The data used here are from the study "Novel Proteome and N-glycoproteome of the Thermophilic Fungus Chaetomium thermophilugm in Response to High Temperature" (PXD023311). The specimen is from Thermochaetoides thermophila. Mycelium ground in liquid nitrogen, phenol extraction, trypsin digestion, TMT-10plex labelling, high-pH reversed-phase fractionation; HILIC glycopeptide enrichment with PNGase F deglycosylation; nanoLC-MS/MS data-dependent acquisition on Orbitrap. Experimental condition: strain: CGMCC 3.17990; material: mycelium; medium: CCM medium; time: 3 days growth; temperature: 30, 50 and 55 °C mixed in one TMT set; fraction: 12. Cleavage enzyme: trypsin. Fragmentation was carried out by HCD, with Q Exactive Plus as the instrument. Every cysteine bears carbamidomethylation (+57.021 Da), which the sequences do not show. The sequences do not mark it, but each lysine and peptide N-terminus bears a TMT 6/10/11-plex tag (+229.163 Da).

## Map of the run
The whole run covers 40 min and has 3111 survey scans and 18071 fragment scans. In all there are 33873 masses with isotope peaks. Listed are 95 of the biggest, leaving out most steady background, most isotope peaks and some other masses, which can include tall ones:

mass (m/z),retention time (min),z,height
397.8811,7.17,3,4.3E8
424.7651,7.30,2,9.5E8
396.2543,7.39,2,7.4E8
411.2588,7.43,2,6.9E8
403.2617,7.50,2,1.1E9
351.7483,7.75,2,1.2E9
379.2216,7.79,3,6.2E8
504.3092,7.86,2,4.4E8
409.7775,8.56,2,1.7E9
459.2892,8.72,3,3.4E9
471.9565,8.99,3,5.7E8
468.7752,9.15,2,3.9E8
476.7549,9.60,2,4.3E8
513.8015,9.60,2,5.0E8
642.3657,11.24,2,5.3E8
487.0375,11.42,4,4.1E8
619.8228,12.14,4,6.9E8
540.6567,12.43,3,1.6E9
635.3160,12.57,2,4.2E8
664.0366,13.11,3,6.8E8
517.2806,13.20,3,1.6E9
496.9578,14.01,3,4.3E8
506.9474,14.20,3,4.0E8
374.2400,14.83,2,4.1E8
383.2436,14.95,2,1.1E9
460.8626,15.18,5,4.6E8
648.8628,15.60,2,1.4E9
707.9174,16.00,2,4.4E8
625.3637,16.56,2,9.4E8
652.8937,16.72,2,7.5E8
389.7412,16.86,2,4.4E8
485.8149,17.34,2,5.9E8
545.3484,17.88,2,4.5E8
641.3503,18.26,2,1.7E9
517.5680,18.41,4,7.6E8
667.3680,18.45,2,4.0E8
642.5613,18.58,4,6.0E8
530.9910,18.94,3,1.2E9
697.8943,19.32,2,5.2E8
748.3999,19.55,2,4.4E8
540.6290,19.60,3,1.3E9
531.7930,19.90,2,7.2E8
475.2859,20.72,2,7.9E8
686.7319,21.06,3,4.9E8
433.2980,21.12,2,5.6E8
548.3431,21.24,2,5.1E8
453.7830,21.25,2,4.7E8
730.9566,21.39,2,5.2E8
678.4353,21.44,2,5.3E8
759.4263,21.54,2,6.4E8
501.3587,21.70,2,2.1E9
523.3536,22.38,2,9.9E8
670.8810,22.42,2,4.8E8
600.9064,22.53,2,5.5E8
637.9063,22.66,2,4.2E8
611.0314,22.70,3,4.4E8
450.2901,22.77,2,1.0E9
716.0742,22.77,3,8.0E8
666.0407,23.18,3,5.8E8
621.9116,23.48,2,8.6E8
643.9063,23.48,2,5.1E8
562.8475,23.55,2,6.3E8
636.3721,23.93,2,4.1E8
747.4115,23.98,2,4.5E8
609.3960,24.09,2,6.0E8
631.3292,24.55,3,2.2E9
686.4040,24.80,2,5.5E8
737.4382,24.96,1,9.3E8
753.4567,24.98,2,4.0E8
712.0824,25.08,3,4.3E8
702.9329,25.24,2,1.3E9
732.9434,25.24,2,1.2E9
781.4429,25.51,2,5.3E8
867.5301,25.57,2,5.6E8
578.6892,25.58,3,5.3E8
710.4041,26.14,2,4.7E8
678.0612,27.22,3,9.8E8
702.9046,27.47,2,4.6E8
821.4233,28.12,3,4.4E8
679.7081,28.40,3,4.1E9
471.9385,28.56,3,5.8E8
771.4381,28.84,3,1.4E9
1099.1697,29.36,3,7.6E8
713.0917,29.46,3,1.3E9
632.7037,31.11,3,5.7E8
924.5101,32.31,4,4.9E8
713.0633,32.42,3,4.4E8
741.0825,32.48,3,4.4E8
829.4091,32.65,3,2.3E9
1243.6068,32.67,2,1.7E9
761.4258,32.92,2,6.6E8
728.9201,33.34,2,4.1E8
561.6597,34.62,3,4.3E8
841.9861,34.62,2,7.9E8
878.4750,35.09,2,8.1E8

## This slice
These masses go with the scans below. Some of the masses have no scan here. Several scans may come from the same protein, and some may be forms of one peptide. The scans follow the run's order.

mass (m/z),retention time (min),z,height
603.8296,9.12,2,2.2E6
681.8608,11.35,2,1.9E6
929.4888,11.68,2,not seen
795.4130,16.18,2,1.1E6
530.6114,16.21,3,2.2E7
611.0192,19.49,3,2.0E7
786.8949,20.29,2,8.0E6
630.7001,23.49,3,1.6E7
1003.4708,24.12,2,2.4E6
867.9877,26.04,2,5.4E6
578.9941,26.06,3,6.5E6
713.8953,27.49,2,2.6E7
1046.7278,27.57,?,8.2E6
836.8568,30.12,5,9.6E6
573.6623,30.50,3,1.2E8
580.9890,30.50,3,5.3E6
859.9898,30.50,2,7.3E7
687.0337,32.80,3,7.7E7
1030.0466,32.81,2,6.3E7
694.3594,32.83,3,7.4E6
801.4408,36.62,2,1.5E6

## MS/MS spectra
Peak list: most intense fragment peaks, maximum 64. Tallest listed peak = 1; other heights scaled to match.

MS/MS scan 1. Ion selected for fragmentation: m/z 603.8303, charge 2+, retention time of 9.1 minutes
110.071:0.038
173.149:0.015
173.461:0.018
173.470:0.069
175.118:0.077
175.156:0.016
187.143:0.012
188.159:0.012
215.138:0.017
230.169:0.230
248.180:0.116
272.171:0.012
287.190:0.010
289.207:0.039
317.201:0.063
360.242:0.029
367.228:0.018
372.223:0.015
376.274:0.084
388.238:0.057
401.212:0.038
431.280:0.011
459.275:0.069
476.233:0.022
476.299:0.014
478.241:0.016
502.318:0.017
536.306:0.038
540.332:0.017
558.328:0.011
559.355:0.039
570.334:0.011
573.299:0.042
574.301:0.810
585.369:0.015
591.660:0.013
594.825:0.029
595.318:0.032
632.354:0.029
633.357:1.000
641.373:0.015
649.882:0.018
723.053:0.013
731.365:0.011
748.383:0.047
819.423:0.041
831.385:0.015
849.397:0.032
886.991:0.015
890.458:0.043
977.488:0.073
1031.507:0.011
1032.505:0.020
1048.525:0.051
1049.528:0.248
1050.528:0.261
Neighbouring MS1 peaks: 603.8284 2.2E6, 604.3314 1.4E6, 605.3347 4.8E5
Peak identities:
633.357 y3+
574.301 b4+
230.169 tag ion
376.274 y1+
459.275 b3+
317.201 b1+
388.238 b2+
748.383 y4+
890.458 y6+
819.423 y5+
289.207 a1+
401.212 y5-H2O++
536.306 y2+
595.318 precursor-NH3++
594.825 precursor-H2O++
360.242 a2+
831.385 b6+
431.280 a3+
731.365 y4-NH3+
Call: SAADPCK
Chance of being right: 0.99
Close rivals: n/a
From: Tyrosine specific protein phosphatases domain-containing protein (CTHT_0011380, G0S0V5, Chaetomium thermophilum)

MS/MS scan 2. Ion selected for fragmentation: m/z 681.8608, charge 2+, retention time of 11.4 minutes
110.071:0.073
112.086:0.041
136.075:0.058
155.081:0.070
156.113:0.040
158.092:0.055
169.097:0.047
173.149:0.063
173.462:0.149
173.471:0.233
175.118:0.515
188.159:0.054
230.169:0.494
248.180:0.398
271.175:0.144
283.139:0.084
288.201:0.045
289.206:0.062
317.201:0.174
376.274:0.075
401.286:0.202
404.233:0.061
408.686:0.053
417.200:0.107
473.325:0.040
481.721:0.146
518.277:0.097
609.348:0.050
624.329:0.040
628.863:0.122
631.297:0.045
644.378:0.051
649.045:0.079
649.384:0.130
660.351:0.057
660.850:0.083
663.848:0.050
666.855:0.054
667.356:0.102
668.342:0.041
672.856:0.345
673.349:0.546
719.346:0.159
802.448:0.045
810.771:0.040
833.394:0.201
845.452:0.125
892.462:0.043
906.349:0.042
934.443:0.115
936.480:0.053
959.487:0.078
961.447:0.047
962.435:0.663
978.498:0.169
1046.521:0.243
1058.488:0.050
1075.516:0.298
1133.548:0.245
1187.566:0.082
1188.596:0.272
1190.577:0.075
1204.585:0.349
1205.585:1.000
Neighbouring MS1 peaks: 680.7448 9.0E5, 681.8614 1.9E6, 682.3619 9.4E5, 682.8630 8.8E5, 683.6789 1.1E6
Peak identities:
962.435 b7+
673.349 precursor-NH3++
175.118 y1+
230.169 tag ion
672.856 precursor-H2O++
1075.516 b8+
1188.596 b9+
1046.521 y9+
401.286 y3+
833.394 b6+
317.201 b1+
719.346 b5+
271.175 y2-NH3+
845.452 y7+
934.443 a7+
518.277 b3+
959.487 y8+
289.206 a1+
404.233 b2+
158.092 y1-NH3+
644.378 y5+
1058.488 b8-NH3+
288.201 y2+
112.086 imm(R-NH3)
Call: SSNSNNEILR
Chance of being right: 0.99
Close rivals: n/a
From: DNA/RNA-binding domain-containing protein (CTHT_0014880, G0S1U8, Chaetomium thermophilum)

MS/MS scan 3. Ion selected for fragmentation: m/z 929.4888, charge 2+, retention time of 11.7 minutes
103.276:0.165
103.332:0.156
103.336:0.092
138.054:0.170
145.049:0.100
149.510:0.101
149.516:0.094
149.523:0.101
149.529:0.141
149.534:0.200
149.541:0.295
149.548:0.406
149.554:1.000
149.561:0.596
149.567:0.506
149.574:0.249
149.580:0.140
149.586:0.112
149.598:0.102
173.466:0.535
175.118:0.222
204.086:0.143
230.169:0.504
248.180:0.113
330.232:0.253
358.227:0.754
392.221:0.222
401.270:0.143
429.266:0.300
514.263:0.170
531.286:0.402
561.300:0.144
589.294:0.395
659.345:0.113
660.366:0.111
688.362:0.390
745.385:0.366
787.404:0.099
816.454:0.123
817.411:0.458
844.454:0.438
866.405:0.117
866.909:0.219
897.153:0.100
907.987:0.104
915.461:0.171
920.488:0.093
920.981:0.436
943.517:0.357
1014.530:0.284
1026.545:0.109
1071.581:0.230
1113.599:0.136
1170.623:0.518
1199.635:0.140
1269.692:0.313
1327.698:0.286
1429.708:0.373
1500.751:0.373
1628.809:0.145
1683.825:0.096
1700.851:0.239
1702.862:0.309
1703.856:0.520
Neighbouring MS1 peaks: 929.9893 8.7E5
Peak identities:
358.227 b1+
1170.623 y11+
230.169 tag ion
844.454 b6+
920.981 precursor-NH3++
531.286 y5+
589.294 b3+
688.362 b4+
1429.708 y13+
1500.751 y14+
745.385 b5+
943.517 b7+
1269.692 y12+
429.266 b2+
1327.698 b10+
1014.530 y9+
330.232 a1+
1071.581 b8+
175.118 y1+
915.461 y8+
514.263 y5-NH3+
561.300 a3+
401.270 a2+
1199.635 b9+
1113.599 y10+
816.454 a6+
659.345 y6+
660.366 a4+
787.404 y7+
920.488 precursor-H2O++
Call: QACVGVVQQQPTSAR
Chance of being right: 0.99
Close rivals: n/a
From: C3H1-type domain-containing protein (CTHT_0062660, G0SE68, Chaetomium thermophilum)

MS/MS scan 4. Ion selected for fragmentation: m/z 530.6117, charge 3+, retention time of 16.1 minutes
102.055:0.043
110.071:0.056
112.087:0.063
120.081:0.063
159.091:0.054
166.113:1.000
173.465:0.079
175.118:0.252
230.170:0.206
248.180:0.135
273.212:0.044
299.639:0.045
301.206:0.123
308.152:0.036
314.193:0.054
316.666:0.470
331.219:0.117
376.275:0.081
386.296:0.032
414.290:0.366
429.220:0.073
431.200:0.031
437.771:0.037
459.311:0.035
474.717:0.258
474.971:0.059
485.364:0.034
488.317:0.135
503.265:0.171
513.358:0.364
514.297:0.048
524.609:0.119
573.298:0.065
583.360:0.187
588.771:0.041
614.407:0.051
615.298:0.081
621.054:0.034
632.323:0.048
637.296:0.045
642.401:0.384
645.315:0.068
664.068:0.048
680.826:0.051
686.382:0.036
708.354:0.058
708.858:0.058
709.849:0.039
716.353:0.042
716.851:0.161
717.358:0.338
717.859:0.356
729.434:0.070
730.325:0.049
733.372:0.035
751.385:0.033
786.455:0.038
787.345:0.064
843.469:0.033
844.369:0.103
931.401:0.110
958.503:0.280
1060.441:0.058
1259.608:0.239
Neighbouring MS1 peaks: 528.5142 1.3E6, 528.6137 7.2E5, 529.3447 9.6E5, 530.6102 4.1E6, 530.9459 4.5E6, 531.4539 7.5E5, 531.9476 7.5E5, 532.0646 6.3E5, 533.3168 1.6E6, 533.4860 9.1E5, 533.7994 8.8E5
Peak identities:
166.113 y2++
316.666 y4++
642.401 b4+
414.290 b2+
513.358 b3+
958.503 b8+
474.717 y8++
175.118 y1+
1259.608 b10+
230.170 tag ion
301.206 b1+
524.609 precursor-H2O+++
331.219 y2+
931.401 y8-NH3+
844.369 y7-NH3+
615.298 y4-NH3+
429.220 y3-NH3+
729.434 b5+
645.315 y11++
787.345 y6-NH3+
112.087 imm(R-NH3)
708.858 b11++ M+1
708.354 b11++
1060.441 y9-NH3+
314.193 y2-NH3+
159.091 imm(W)
614.407 a4+
730.325 y5-NH3+
632.323 y4+
273.212 a1+
102.055 imm(E)
588.771 y10++
786.455 b6+
308.152 y4-NH3++
485.364 a3+
843.469 b7+
386.296 a2+
431.200 y7++
Call: ALVESGGDWDRR
Chance of being right: 0.99
Close rivals: n/a
From: 26S proteasome regulatory subunit-like protein (CTHT_0044010, G0S8Z7, Chaetomium thermophilum)

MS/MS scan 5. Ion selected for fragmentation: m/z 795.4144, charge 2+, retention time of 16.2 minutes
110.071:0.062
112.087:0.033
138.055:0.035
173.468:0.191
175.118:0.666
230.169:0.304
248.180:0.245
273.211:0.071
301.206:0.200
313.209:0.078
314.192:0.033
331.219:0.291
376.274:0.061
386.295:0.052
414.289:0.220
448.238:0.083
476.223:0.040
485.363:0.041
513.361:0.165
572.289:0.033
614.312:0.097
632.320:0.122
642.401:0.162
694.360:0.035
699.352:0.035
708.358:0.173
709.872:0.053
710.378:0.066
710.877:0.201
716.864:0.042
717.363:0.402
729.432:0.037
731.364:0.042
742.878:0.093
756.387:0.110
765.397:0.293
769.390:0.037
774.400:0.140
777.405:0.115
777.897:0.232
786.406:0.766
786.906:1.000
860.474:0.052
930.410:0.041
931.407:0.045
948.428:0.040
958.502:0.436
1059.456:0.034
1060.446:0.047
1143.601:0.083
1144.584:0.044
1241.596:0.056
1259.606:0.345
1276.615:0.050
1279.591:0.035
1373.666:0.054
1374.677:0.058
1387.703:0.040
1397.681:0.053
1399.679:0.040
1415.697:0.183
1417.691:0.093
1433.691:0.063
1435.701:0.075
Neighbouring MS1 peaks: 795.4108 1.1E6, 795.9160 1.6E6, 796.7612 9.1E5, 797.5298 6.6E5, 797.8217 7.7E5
Same neutral mass as scan 4, at another charge and at about the same time. The peaks in common include scan 4's b4+, b5+, b8+, b10+, b11++, y1+, y2+ and y4+.
Peak identities:
786.906 precursor-NH3++
786.406 precursor-H2O++
175.118 y1+
958.502 b8+
1259.606 b10+
230.169 tag ion
331.219 y2+
414.289 b2+
301.206 b1+
1415.697 b11+
708.358 b11++
513.361 b3+
642.401 b4+
632.320 y4+
614.312 y4-H2O+
313.209 y2-H2O+
273.211 a1+
1241.596 b10-H2O+
386.295 a2+
1060.446 y9-NH3+
931.407 y8-NH3+
1144.584 b9+
485.363 a3+
930.410 y8-H2O+
948.428 y8+
729.432 b5+
699.352 b11-H2O++
1059.456 y9-H2O+
112.087 imm(R-NH3)
314.192 y2-NH3+
Call: ALVESGGDWDRR
Chance of being right: 0.99
Close rivals: n/a
From: 26S proteasome regulatory subunit-like protein (CTHT_0044010, G0S8Z7, Chaetomium thermophilum)

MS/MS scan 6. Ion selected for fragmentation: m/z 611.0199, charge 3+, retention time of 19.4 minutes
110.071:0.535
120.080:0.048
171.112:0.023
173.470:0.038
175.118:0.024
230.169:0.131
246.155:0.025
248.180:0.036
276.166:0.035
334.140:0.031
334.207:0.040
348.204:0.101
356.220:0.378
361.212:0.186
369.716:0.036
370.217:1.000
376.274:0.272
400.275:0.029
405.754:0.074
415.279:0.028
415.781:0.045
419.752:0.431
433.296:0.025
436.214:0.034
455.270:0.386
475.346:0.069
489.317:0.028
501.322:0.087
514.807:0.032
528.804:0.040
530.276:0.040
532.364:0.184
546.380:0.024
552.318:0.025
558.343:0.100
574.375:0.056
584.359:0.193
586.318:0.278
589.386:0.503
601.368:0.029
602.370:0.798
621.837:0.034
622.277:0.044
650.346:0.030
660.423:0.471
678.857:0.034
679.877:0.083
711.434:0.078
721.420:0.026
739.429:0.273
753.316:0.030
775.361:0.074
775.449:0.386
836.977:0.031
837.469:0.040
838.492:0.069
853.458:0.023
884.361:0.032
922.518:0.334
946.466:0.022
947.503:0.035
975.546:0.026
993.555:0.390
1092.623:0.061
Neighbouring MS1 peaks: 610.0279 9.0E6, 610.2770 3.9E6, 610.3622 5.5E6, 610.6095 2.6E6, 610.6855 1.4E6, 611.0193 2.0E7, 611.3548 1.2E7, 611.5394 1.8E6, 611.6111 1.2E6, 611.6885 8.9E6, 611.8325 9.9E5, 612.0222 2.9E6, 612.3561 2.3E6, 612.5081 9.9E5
Peak identities:
370.217 b5++
602.370 b4+
110.071 imm(H)
589.386 y4+
660.423 y5+
419.752 b6++
993.555 y8+
455.270 b7++
775.449 y6+
922.518 y7+
586.318 b9++
739.429 b5+
376.274 y1+
584.359 b4-H2O+
361.212 b5-H2O++
532.364 y3+
230.169 tag ion
501.322 b3+
711.434 a5+
838.492 b6+
475.346 y2+
1092.623 y9+
574.375 a4+
120.080 imm(F)
528.804 b8++
621.837 b10++
678.857 b12++
334.140 AFD internal
650.346 b11++
400.275 b2+
975.546 y8-H2O+
721.420 b5-H2O+
171.112 VA internal
Call: GLTTHVAFDAGGVK
Chance of being right: 0.99
Close rivals: n/a
From: VOC domain-containing protein (CTHT_0042060, G0SAF2, Chaetomium thermophilum)
Another precursor seems to contribute: DQGMNVAMMADSSSR, 3+, precursor 610.28. Ions: y1+ 175.118, y4+ 436.214, b3+ 530.276, y6+ 622.277, y7+ 753.316, b5+ 775.361, y8+ 884.361

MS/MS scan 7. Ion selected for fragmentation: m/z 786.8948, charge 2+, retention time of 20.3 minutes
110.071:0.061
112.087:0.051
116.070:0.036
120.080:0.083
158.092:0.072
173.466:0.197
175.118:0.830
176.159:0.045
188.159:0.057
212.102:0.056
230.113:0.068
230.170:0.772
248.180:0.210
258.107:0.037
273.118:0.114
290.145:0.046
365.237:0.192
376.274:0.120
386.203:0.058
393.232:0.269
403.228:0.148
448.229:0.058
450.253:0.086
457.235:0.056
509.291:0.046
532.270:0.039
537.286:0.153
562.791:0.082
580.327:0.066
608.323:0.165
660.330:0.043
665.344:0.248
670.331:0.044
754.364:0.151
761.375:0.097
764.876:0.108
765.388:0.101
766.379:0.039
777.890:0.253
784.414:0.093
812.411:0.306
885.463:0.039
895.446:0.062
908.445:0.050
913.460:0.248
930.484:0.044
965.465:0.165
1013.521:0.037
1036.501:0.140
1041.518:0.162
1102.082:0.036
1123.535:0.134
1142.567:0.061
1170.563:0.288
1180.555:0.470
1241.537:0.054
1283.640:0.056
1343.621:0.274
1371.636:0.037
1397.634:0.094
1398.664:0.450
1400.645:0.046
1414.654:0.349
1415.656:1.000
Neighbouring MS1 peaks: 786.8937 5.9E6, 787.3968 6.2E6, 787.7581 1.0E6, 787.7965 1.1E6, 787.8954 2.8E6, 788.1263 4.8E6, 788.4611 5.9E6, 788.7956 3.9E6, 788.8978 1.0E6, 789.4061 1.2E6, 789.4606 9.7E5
Peak identities:
175.118 y1+
230.170 tag ion
1180.555 y11+
1398.664 b11+
812.411 b6+
1170.563 b9+
393.232 b1+
777.890 precursor-H2O++
665.344 b5+
913.460 b7+
365.237 a1+
965.465 y8+
608.323 b4+
1041.518 b8+
537.286 b3+
403.228 y3+
1036.501 y9+
1123.535 y10+
273.118 y2-NH3+
761.375 y6+
784.414 a6+
450.253 b2+
120.080 imm(F)
158.092 y1-NH3+
230.113 TQ internal
580.327 a4+
895.446 b7-H2O+
1142.567 a9+
386.203 y3-NH3+
1283.640 b10+
212.102 TQ-H2O internal
112.087 imm(R-NH3)
908.445 y7+
290.145 y2+
509.291 a3+
660.330 y5+
885.463 a7+
532.270 y4+
258.107 QE internal
1013.521 a8+
Call: YGSAGFTQELDR
Chance of being right: 0.99
Close rivals: n/a
From: Uncharacterized protein (CTHT_0073930, G0SHZ5, Chaetomium thermophilum)

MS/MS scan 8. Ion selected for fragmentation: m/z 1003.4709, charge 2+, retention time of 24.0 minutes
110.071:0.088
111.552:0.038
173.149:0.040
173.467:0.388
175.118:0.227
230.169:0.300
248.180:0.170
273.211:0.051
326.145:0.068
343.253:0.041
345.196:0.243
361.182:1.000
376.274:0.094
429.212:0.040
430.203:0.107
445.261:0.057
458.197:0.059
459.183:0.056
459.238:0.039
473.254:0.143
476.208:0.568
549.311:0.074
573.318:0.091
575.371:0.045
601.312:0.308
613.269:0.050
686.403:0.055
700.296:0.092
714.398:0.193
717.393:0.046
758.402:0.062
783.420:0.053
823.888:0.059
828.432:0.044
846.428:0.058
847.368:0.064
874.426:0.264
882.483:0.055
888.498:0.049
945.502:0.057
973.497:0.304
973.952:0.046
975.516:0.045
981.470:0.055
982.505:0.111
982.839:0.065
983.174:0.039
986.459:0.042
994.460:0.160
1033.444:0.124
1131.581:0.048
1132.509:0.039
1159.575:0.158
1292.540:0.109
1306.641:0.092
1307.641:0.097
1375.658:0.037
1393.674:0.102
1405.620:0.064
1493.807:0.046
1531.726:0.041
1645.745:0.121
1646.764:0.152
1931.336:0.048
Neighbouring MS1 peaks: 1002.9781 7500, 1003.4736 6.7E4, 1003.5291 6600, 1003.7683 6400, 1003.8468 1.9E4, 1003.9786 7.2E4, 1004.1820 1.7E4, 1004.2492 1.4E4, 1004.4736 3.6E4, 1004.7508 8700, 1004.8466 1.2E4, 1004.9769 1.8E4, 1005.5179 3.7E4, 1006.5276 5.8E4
Peak identities:
361.182 y3+
476.208 y4+
601.312 b3+
973.497 b6+
230.169 tag ion
874.426 b5+
345.196 b1+
175.118 y1+
714.398 b4+
994.460 precursor-H2O++
1159.575 b7+
473.254 b2+
1033.444 y8+
1645.745 b11+
1292.540 y10+
1393.674 b9+
1307.641 b8+ M+1
700.296 y6+
1306.641 b8+
573.318 a3+
110.071 imm(H)
847.368 y7+
1405.620 y11+
458.197 y4-H2O+
846.428 a5+
445.261 a2+
945.502 a6+
459.183 y4-NH3+
686.403 a4+
613.269 y5+
1131.581 a7+
1132.509 y9+
1375.658 b9-H2O+
Call: DQQICVWFSHN[+0.9840]GER
Chance of being right: 0.99
Close rivals: n/a
From: Eukaryotic translation initiation factor 3 subunit I (TIF34, G0S9H3, Chaetomium thermophilum)

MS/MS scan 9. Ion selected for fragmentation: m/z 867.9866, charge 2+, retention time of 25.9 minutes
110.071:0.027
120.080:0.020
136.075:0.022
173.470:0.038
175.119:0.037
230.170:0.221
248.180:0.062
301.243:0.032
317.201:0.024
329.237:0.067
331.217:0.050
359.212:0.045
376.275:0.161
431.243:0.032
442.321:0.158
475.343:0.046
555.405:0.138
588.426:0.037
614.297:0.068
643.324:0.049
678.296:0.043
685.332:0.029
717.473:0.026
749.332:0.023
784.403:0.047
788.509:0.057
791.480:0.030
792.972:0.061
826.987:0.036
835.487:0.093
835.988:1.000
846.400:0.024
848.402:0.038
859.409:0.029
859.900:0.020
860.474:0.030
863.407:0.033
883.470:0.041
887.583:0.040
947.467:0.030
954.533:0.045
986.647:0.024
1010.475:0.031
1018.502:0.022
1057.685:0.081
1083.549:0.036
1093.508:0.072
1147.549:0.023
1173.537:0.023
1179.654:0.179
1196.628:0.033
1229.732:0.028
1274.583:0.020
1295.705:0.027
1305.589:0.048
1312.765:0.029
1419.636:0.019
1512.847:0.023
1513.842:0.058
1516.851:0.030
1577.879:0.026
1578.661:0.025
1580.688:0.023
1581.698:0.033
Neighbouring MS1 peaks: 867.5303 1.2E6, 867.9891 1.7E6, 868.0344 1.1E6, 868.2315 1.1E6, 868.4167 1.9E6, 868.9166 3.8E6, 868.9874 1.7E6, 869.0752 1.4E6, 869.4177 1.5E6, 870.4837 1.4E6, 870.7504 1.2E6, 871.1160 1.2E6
Peak identities:
835.988 precursor-CH4SO++
230.170 tag ion
376.275 y1+
1057.685 y8+
614.297 b4-CH4SO+
788.509 y5+
331.217 a1+
784.403 b6-CH4SO+
475.343 y2+
359.212 b1+
678.296 b4+
883.470 b7-CH4SO+
887.583 y6+
848.402 b6+
588.426 y3+
1083.549 b9-CH4SO+
1196.628 b10-CH4SO+
947.467 b7+
1312.765 y11-CH4SO+
685.332 b5-CH4SO+
1229.732 y10+
1295.705 b11-CH4SO+
717.473 y4+
986.647 y7+
749.332 b5+
1147.549 b9+
1018.502 b8+
Call: EM[+15.9949]GDAVVAELVK
Chance of being right: 0.99
Close rivals: n/a
From: 3-isopropylmalate dehydrogenase (CTHT_0023800, G0S522, Chaetomium thermophilum)

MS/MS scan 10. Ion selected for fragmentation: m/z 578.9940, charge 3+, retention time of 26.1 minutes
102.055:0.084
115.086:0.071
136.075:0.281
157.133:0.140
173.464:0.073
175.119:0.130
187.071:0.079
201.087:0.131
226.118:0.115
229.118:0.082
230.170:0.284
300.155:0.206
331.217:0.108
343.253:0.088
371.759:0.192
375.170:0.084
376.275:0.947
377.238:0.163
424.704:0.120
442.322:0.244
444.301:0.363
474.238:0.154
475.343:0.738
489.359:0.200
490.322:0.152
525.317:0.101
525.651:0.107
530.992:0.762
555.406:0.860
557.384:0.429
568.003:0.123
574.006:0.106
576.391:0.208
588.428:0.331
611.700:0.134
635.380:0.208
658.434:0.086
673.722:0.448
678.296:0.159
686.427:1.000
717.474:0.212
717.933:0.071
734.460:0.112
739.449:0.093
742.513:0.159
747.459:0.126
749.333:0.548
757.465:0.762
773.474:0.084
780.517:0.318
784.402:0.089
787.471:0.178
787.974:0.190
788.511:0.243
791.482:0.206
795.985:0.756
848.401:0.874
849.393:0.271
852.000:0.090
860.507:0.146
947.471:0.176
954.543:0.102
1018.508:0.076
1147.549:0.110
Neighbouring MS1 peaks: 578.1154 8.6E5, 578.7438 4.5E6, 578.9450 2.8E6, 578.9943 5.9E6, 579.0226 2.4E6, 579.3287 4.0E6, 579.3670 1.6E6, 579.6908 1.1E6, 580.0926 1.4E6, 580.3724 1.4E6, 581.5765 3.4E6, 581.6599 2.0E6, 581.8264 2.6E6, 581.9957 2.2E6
The same neutral mass as scan 9, in a different charge state and at about the same time. The peaks in common include that scan's b7+, b8+, b9+, y1+, y2+, y3+, y4+ and y5+.
Peak identities:
376.275 y1+
848.401 b6+
475.343 y2+
749.333 b5+
588.428 y3+
230.170 tag ion
788.511 y5+
717.474 y4+
300.155 VAE internal
947.471 b7+
678.296 b4+
1147.549 b9+
331.217 a1+
784.402 b6-CH4SO+
102.055 imm(E)
1018.508 b8+
Call: EM[+15.9949]GDAVVAELVK
Chance of being right: 0.99
Close rivals: n/a
From: 3-isopropylmalate dehydrogenase (CTHT_0023800, G0S522, Chaetomium thermophilum)

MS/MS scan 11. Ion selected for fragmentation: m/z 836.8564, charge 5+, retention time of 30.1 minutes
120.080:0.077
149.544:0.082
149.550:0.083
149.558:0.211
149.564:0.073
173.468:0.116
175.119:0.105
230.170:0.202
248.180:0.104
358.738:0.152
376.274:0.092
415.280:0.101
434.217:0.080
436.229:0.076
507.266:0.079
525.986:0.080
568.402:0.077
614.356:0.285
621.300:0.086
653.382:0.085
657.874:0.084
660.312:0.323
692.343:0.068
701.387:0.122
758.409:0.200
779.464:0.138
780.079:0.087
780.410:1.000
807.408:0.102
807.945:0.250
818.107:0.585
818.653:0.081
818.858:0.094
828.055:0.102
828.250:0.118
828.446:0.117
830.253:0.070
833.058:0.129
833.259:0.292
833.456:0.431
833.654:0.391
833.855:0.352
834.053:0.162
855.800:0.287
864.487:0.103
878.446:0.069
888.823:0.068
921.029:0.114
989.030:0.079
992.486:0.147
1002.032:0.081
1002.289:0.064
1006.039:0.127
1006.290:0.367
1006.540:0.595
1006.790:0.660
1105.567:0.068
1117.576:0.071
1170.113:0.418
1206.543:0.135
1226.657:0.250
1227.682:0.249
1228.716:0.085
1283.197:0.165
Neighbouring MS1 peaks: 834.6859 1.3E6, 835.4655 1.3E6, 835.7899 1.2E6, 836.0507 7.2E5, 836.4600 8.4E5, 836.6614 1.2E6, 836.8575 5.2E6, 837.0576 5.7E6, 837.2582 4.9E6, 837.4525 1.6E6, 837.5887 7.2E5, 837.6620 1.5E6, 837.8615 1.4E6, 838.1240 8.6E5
Peak identities:
780.410 b17+++
818.107 b18+++
833.456 precursor-NH3^5 M+1
1170.113 b17++
833.654 precursor-NH3^5 M+2
833.855 precursor-NH3^5 M+3
660.312 y5+
833.259 precursor-NH3^5
855.800 b19+++
614.356 y8++
807.945 y12++
1226.657 b18++
230.170 tag ion
758.409 y11++
1283.197 b19++
358.738 b2++
779.464 b10-NH3++
833.058 precursor-H2O^5
701.387 y10++
921.029 y14++
175.119 y1+
864.487 y13++
415.280 b3++
653.382 b8++
657.874 y9++
434.217 y3+
120.080 imm(F)
568.402 PLK internal
1117.576 y28+++
888.823 b20+++
Call: KELGTFGNLRPCSFASDLLVNSSPLKPEVCR selected as M+1
Chance of being right: 0.90
Close rivals: n/a
From: 3-isopropylmalate dehydrogenase (CTHT_0023800, G0S522, Chaetomium thermophilum)

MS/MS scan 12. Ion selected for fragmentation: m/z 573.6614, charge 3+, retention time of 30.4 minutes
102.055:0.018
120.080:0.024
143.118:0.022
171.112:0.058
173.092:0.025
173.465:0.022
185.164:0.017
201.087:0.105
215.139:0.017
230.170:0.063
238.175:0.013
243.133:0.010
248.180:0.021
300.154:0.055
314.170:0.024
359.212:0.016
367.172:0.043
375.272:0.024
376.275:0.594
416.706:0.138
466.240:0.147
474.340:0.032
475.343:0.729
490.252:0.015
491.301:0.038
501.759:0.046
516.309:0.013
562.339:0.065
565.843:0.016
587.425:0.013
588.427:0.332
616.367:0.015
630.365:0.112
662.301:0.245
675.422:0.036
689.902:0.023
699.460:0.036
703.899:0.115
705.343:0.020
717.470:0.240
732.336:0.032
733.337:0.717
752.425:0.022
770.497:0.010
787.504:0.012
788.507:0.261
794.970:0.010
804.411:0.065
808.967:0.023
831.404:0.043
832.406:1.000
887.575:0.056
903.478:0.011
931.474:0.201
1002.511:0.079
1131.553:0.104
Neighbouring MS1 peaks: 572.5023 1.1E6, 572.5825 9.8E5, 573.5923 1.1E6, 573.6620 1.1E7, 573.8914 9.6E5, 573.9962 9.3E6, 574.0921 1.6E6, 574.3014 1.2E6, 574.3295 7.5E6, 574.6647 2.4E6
Compared with scan 9, the neutral mass is about 16.00 Da lighter. Recurring here: scan 9's b1+, y1+, y2+, y3+, y4+, y5+ and y6+. Shifted by that mass: scan 9's b4+ to 662.301, b5+ to 733.337, b6+ to 832.406, b7+ to 931.474, b8+ to 1002.511.
Peak identities:
832.406 b6+
475.343 y2+
733.337 b5+
376.275 y1+
588.427 y3+
788.507 y5+
662.301 b4+
717.470 y4+
931.474 b7+
201.087 AE internal
1131.553 b9+
1002.511 b8+
804.411 a6+
230.170 tag ion
171.112 AV internal
887.575 y6+
300.154 VAE internal
699.460 y4-H2O+
173.092 AE-CO internal
314.170 AEL internal
143.118 AV-CO internal
705.343 a5+
102.055 imm(E)
215.139 EL-CO internal
359.212 b1+
490.252 b2+
238.175 y2++
903.478 a7+
243.133 EL internal
770.497 y5-H2O+
Call: EMGDAVVAELVK
Chance of being right: 0.99
Close rivals: n/a
From: 3-isopropylmalate dehydrogenase (CTHT_0023800, G0S522, Chaetomium thermophilum)

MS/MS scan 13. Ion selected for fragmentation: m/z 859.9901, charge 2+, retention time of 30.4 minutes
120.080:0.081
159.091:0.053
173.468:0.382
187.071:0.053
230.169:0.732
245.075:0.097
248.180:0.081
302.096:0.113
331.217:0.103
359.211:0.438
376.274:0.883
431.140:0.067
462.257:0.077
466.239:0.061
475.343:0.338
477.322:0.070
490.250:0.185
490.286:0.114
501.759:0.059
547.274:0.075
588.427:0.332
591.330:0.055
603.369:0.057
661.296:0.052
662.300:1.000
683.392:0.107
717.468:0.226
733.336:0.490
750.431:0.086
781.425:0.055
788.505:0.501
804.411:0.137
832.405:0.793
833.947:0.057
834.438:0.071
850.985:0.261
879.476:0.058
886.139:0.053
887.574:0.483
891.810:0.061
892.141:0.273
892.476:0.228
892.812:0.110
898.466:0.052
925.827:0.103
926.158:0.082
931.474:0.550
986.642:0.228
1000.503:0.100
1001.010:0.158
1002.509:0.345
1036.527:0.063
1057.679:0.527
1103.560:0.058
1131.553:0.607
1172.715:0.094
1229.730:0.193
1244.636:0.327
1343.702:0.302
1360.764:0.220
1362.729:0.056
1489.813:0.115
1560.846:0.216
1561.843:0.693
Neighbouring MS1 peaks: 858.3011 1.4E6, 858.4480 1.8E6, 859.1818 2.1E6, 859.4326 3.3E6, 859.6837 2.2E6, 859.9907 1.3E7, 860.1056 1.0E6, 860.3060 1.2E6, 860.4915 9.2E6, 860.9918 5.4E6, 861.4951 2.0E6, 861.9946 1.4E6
The same neutral mass as scan 12, at another charge and at about the same time. The peaks in common include that scan's b8+, b9+, y1+, y2+, y3+, y4+, y5+ and y6+.
Peak identities:
662.300 b4+
376.274 y1+
832.405 b6+
230.169 tag ion
1131.553 b9+
931.474 b7+
1057.679 y8+
788.505 y5+
733.336 b5+
887.574 y6+
359.211 b1+
1002.509 b8+
475.343 y2+
588.427 y3+
1244.636 b10+
1343.702 b11+
850.985 precursor-H2O++
986.642 y7+
717.468 y4+
1360.764 y11+
1229.730 y10+
490.250 b2+
804.411 a6+
331.217 a1+
1172.715 y9+
462.257 a2+
547.274 b3+
1103.560 a9+
187.071 DA internal
Call: EMGDAVVAELVK
Chance of being right: 0.99
Close rivals: n/a
From: 3-isopropylmalate dehydrogenase (CTHT_0023800, G0S522, Chaetomium thermophilum)

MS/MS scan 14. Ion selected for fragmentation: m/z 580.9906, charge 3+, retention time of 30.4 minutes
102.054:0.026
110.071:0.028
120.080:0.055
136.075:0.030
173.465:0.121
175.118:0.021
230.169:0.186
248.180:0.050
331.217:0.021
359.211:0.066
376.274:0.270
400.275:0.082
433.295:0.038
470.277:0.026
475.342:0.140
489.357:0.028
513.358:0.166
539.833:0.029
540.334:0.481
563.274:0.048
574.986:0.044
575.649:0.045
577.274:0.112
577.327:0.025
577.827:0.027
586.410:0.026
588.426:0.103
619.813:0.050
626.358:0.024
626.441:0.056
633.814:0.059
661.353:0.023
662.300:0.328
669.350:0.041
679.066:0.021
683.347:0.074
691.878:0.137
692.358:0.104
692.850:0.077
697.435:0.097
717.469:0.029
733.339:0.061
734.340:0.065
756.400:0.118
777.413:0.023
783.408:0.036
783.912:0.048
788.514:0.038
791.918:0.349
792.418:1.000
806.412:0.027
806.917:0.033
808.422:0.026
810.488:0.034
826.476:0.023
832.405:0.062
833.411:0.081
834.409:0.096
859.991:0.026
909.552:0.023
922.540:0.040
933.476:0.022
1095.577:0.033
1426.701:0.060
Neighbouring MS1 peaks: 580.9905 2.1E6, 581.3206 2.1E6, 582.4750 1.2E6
Relative to scan 13, this peptide measures about 21.98 Da heavier. Shared peaks include that scan's b1+, b4+, b5+, b6+, y1+, y2+ and y3+. Moved by the same mass: scan 13's y5+ to 810.488, y6+ to 909.552.
Peak identities:
540.334 y8++
662.300 b4+
376.274 y1+
230.169 tag ion
475.342 y2+
691.878 y11++
588.426 y3+
359.211 b1+
832.405 b6+
733.339 b5+
574.986 precursor-H2O+++
810.488 y5+
102.054 imm(E)
626.358 y10++
909.552 y6+
331.217 a1+
Call: EMGDAVVAELVK + a sodium ion in place of a proton (+21.982 Da) (site open)
Chance of being right: 0.90
Close rivals: n/a
From: 3-isopropylmalate dehydrogenase (CTHT_0023800, G0S522, Chaetomium thermophilum)

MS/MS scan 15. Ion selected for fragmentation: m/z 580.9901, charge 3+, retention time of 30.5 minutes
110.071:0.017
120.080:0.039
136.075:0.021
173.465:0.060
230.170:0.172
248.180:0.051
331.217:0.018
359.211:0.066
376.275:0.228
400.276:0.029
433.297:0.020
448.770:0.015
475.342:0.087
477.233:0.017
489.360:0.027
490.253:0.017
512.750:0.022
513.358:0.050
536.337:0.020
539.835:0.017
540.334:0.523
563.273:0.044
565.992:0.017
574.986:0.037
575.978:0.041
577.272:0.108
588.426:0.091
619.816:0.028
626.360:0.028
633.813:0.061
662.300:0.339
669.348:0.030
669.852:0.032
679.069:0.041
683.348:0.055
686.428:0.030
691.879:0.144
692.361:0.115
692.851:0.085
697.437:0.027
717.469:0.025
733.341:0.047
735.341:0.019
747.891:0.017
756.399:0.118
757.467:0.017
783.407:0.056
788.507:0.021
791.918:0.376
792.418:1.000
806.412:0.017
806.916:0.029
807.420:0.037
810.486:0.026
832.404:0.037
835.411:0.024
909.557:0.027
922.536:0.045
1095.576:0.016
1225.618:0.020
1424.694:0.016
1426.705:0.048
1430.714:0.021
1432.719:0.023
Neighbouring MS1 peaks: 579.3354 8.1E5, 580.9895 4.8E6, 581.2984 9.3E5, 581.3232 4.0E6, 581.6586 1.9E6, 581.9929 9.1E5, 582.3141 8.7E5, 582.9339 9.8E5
The same precursor as scan 14 and at about the same time. Recurring here: that scan's y1+, y2+, y3+, y5+, y6+, y8++, y10++ and y11++.
Peak identities:
540.334 y8++
662.300 b4+
376.275 y1+
230.170 tag ion
691.879 y11++
588.426 y3+
475.342 y2+
359.211 b1+
733.341 b5+
832.404 b6+
574.986 precursor-H2O+++
626.360 y10++
909.557 y6+
810.486 y5+
331.217 a1+
490.253 b2+
Call: EMGDAVVAELVK with a sodium ion in place of a proton (+21.982 Da) (unlocalised)
Chance of being right: 0.90
Close rivals: n/a
From: 3-isopropylmalate dehydrogenase (CTHT_0023800, G0S522, Chaetomium thermophilum)

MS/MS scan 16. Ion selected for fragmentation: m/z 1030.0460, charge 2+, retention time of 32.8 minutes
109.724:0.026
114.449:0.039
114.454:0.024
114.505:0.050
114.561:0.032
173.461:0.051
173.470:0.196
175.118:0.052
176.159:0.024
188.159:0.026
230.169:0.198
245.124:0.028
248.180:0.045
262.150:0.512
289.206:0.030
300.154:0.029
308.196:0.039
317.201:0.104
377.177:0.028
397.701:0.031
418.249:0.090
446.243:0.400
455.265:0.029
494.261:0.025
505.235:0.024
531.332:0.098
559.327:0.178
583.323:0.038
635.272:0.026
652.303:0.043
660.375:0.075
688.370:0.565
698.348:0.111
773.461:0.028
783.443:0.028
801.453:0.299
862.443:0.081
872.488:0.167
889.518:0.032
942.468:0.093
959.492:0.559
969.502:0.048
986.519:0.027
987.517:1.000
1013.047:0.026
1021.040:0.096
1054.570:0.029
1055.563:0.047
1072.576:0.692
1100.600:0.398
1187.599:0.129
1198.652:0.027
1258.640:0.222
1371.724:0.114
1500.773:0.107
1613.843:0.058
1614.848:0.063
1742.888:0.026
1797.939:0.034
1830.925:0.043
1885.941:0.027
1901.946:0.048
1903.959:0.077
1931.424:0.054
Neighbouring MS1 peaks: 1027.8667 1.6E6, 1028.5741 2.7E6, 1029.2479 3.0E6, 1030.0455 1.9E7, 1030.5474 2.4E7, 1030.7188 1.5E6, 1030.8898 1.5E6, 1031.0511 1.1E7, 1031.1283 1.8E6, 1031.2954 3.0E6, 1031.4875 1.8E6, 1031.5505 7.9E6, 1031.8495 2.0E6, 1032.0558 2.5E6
Peak identities:
987.517 b7+
1072.576 y9+
688.370 b4+
959.492 y8+
262.150 y2+
446.243 b2+
1100.600 b8+
801.453 b5+
1258.640 y11+
230.169 tag ion
559.327 b3+
872.488 b6+
1187.599 y10+
1371.724 y12+
698.348 PPLFQD internal
1500.773 y13+
317.201 b1+
531.332 a3+
1021.040 precursor-H2O++
942.468 y8-NH3+
418.249 a2+
862.443 y7+
660.375 a4+
1614.848 y14+ M+1
1613.843 y14+
175.118 y1+
969.502 b7-H2O+
652.303 y5+
308.196 LPP internal
583.323 PPLFQ internal
1797.939 b14+
289.206 a1+
300.154 IAD internal
455.265 PPLF internal
1054.570 y9-H2O+
377.177 y3+
245.124 y2-NH3+
783.443 b5-H2O+
773.461 a5+
1742.888 y15+
635.272 y5-NH3+
505.235 y4+
Call: SEIEIADLPPLFQDSR
Chance of being right: 0.99
Close rivals: n/a
From: Phenol 2-monooxygenase-like protein (CTHT_0053520, G0SDZ2, Chaetomium thermophilum)

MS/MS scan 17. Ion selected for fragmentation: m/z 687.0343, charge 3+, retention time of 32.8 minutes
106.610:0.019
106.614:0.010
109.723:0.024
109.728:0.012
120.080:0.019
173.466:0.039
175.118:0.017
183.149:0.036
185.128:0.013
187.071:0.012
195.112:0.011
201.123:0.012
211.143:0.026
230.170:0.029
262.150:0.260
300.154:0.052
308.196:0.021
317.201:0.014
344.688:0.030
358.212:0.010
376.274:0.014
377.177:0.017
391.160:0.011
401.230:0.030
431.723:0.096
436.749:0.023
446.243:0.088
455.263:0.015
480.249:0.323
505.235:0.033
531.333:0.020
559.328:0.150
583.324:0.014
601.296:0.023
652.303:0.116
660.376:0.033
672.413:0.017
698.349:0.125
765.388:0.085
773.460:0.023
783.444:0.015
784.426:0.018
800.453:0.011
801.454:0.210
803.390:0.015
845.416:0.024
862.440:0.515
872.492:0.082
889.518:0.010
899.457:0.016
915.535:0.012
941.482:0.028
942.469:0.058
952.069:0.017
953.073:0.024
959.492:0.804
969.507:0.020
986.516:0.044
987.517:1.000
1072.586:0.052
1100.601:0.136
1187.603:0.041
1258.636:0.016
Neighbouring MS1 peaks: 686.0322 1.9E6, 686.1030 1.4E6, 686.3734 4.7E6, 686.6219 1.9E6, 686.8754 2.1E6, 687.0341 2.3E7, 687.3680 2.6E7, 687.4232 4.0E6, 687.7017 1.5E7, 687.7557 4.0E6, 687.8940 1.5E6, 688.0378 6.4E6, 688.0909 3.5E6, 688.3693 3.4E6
The same neutral mass as scan 16, at another charge and at about the same time. The peaks in common include scan 16's y2+, y3+, y4+, y5+, y7+, y8+, y10+ and y11+.
Peak identities:
987.517 b7+
959.492 y8+
862.440 y7+
480.249 y8++
262.150 y2+
801.454 b5+
559.328 b3+
1100.601 b8+
698.349 PPLFQD internal
652.303 y5+
431.723 y7++
446.243 b2+
765.388 y6+
872.492 b6+
942.469 y8-NH3+
300.154 IAD internal
1187.603 y10+
183.149 LP-CO internal
505.235 y4+
230.170 tag ion
941.482 y8-H2O+
211.143 LP internal
845.416 y7-NH3+
601.296 PLFQD internal
773.460 a5+
308.196 LPP internal
969.507 b7-H2O+
531.333 a3+
120.080 imm(F)
377.177 y3+
175.118 y1+
1258.636 y11+
455.263 PPLF internal
783.444 b5-H2O+
317.201 b1+
583.324 PPLFQ internal
185.128 IA internal
187.071 AD internal
195.112 PP internal
391.160 FQD internal
358.212 PLF internal
Call: SEIEIADLPPLFQDSR
Chance of being right: 0.99
Close rivals: n/a
From: Phenol 2-monooxygenase-like protein (CTHT_0053520, G0SDZ2, Chaetomium thermophilum)

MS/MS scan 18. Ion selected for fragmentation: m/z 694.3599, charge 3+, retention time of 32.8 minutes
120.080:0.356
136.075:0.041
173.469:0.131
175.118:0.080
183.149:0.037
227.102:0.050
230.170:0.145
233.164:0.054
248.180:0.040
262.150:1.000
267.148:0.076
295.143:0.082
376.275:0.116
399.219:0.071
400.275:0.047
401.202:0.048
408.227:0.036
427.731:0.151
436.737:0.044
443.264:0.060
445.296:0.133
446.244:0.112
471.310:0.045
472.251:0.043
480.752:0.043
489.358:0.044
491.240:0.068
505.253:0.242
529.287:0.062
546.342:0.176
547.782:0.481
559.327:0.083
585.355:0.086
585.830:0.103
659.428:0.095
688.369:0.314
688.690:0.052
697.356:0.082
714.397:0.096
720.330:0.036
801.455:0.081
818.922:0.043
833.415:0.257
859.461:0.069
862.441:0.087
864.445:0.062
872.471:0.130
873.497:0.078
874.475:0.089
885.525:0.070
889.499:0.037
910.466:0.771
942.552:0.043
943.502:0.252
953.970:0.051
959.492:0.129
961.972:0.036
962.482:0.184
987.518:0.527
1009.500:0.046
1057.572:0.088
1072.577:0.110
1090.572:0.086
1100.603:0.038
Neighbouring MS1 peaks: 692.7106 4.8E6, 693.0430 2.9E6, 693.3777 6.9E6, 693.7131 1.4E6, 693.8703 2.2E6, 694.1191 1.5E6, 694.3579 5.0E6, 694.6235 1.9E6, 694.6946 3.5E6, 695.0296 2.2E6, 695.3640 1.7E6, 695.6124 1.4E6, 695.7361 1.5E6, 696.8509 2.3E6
Compared with scan 17, this peptide measures about 21.98 Da heavier. Recurring here: that scan's b2+, b3+, b5+, y1+, y2+, y7+ and y8+. Moved by the same mass: scan 17's b7+ to 1009.500.
Peak identities:
262.150 y2+
120.080 imm(F)
688.369 b4+
230.170 tag ion
959.492 y8+
446.244 b2+
1072.577 y9+
862.441 y7+
559.327 b3+
697.356 y12++
801.455 b5+
175.118 y1+
688.690 precursor-NH3+++
1009.500 b7+
Call: SEIEIADLPPLFQDSR with a sodium ion in place of a proton (+21.982 Da); the site is not settled
Chance of being right: 0.90
Close rivals: n/a
From: Phenol 2-monooxygenase-like protein (CTHT_0053520, G0SDZ2, Chaetomium thermophilum)

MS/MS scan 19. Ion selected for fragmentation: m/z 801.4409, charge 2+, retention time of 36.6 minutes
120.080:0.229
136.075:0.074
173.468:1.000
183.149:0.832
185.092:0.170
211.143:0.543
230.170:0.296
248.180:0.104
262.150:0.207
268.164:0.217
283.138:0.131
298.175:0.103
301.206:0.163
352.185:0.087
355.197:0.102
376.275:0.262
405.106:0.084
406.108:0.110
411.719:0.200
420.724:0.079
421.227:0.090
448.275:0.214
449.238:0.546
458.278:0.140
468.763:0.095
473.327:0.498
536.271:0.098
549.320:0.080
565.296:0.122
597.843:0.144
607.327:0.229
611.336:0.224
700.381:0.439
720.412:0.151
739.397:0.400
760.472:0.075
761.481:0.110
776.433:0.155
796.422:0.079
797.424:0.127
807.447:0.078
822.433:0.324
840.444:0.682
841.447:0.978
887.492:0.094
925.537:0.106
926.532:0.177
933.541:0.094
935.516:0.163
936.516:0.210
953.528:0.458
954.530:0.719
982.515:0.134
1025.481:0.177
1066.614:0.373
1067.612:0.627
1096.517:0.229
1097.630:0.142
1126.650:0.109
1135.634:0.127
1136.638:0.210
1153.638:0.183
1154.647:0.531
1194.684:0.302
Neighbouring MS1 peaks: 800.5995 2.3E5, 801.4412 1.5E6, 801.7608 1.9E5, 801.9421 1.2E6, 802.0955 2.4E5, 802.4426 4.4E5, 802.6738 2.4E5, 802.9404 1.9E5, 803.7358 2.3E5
Peak identities:
840.444 b5+
449.238 y4+
953.528 b6+
739.397 b4+
1066.614 b7+
822.433 b5-H2O+
230.170 tag ion
120.080 imm(F)
611.336 b3+
268.164 PLG internal
448.275 b2+
1153.638 b8+
935.516 b6-H2O+
301.206 b1+
1135.634 b8-H2O+
925.537 a6+
298.175 LSP internal
355.197 SPLG internal
536.271 y5+
352.185 y3+
136.075 imm(Y)
Call: AFYQTILSPLGY
Chance of being right: 0.99
Close rivals: n/a
From: VOC domain-containing protein (CTHT_0042060, G0SAF2, Chaetomium thermophilum)

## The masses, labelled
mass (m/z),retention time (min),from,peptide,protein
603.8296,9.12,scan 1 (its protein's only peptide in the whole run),SAADPCK,Tyrosine specific protein phosphatases domain-containing protein (G0S0V5) (rests on one peptide)
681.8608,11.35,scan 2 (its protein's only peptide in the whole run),SSNSNNEILR,DNA/RNA-binding domain-containing protein (G0S1U8) (rests on one peptide)
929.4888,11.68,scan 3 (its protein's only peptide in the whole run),QACVGVVQQQPTSAR,C3H1-type domain-containing protein (G0SE68) (rests on one peptide)
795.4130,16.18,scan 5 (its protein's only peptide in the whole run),ALVESGGDWDRR,26S proteasome regulatory subunit-like protein (G0S8Z7) (rests on one peptide)
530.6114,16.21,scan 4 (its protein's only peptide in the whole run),ALVESGGDWDRR,26S proteasome regulatory subunit-like protein (G0S8Z7) (rests on one peptide)
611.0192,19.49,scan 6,GLTTHVAFDAGGVK,VOC domain-containing protein (G0SAF2)
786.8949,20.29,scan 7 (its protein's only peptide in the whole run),YGSAGFTQELDR,Uncharacterized protein (G0SHZ5) (rests on one peptide)
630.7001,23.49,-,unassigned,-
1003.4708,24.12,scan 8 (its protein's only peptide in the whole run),DQQICVWFSHN[+0.9840]GER,TIF34 (rests on one peptide)
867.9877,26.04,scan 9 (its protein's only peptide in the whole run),EM[+15.9949]GDAVVAELVK,3-isopropylmalate dehydrogenase (G0S522) (rests on one peptide)
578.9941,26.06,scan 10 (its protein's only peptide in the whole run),EM[+15.9949]GDAVVAELVK,3-isopropylmalate dehydrogenase (G0S522) (rests on one peptide)
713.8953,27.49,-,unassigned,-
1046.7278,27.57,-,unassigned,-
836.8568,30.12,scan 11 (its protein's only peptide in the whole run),KELGTFGNLRPCSFASDLLVNSSPLKPEVCR selected as M+1,3-isopropylmalate dehydrogenase (G0S522) (rests on one peptide)
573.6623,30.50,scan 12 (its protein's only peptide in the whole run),EMGDAVVAELVK,3-isopropylmalate dehydrogenase (G0S522) (rests on one peptide)
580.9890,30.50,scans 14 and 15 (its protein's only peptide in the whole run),"EMGDAVVAELVK plus a sodium ion in place of a proton (+21.982 Da), site not determined",3-isopropylmalate dehydrogenase (G0S522) (rests on one peptide)
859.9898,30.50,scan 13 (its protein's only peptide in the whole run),EMGDAVVAELVK,3-isopropylmalate dehydrogenase (G0S522) (rests on one peptide)
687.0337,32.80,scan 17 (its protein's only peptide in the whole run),SEIEIADLPPLFQDSR,Phenol 2-monooxygenase-like protein (G0SDZ2) (rests on one peptide)
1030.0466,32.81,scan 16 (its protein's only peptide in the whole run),SEIEIADLPPLFQDSR,Phenol 2-monooxygenase-like protein (G0SDZ2) (rests on one peptide)
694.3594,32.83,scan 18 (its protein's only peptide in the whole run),SEIEIADLPPLFQDSR with a sodium ion in place of a proton (+21.982 Da) (unlocalised),Phenol 2-monooxygenase-like protein (G0SDZ2) (rests on one peptide)
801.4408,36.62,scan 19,AFYQTILSPLGY,VOC domain-containing protein (G0SAF2)

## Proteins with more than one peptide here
- Scans 6 and 19: 2 peptides of VOC domain-containing protein (CTHT_0042060, G0SAF2, Chaetomium thermophilum). These scans cover residues 20-31 and 85-98 of its 183 residues.
- Scans 9, 10, 11, 12, 13, 14 and 15: 2 peptides of 3-isopropylmalate dehydrogenase (CTHT_0023800, G0S522, Chaetomium thermophilum). These scans cover residues 886-916 and 1140-1151 of its 1155 residues.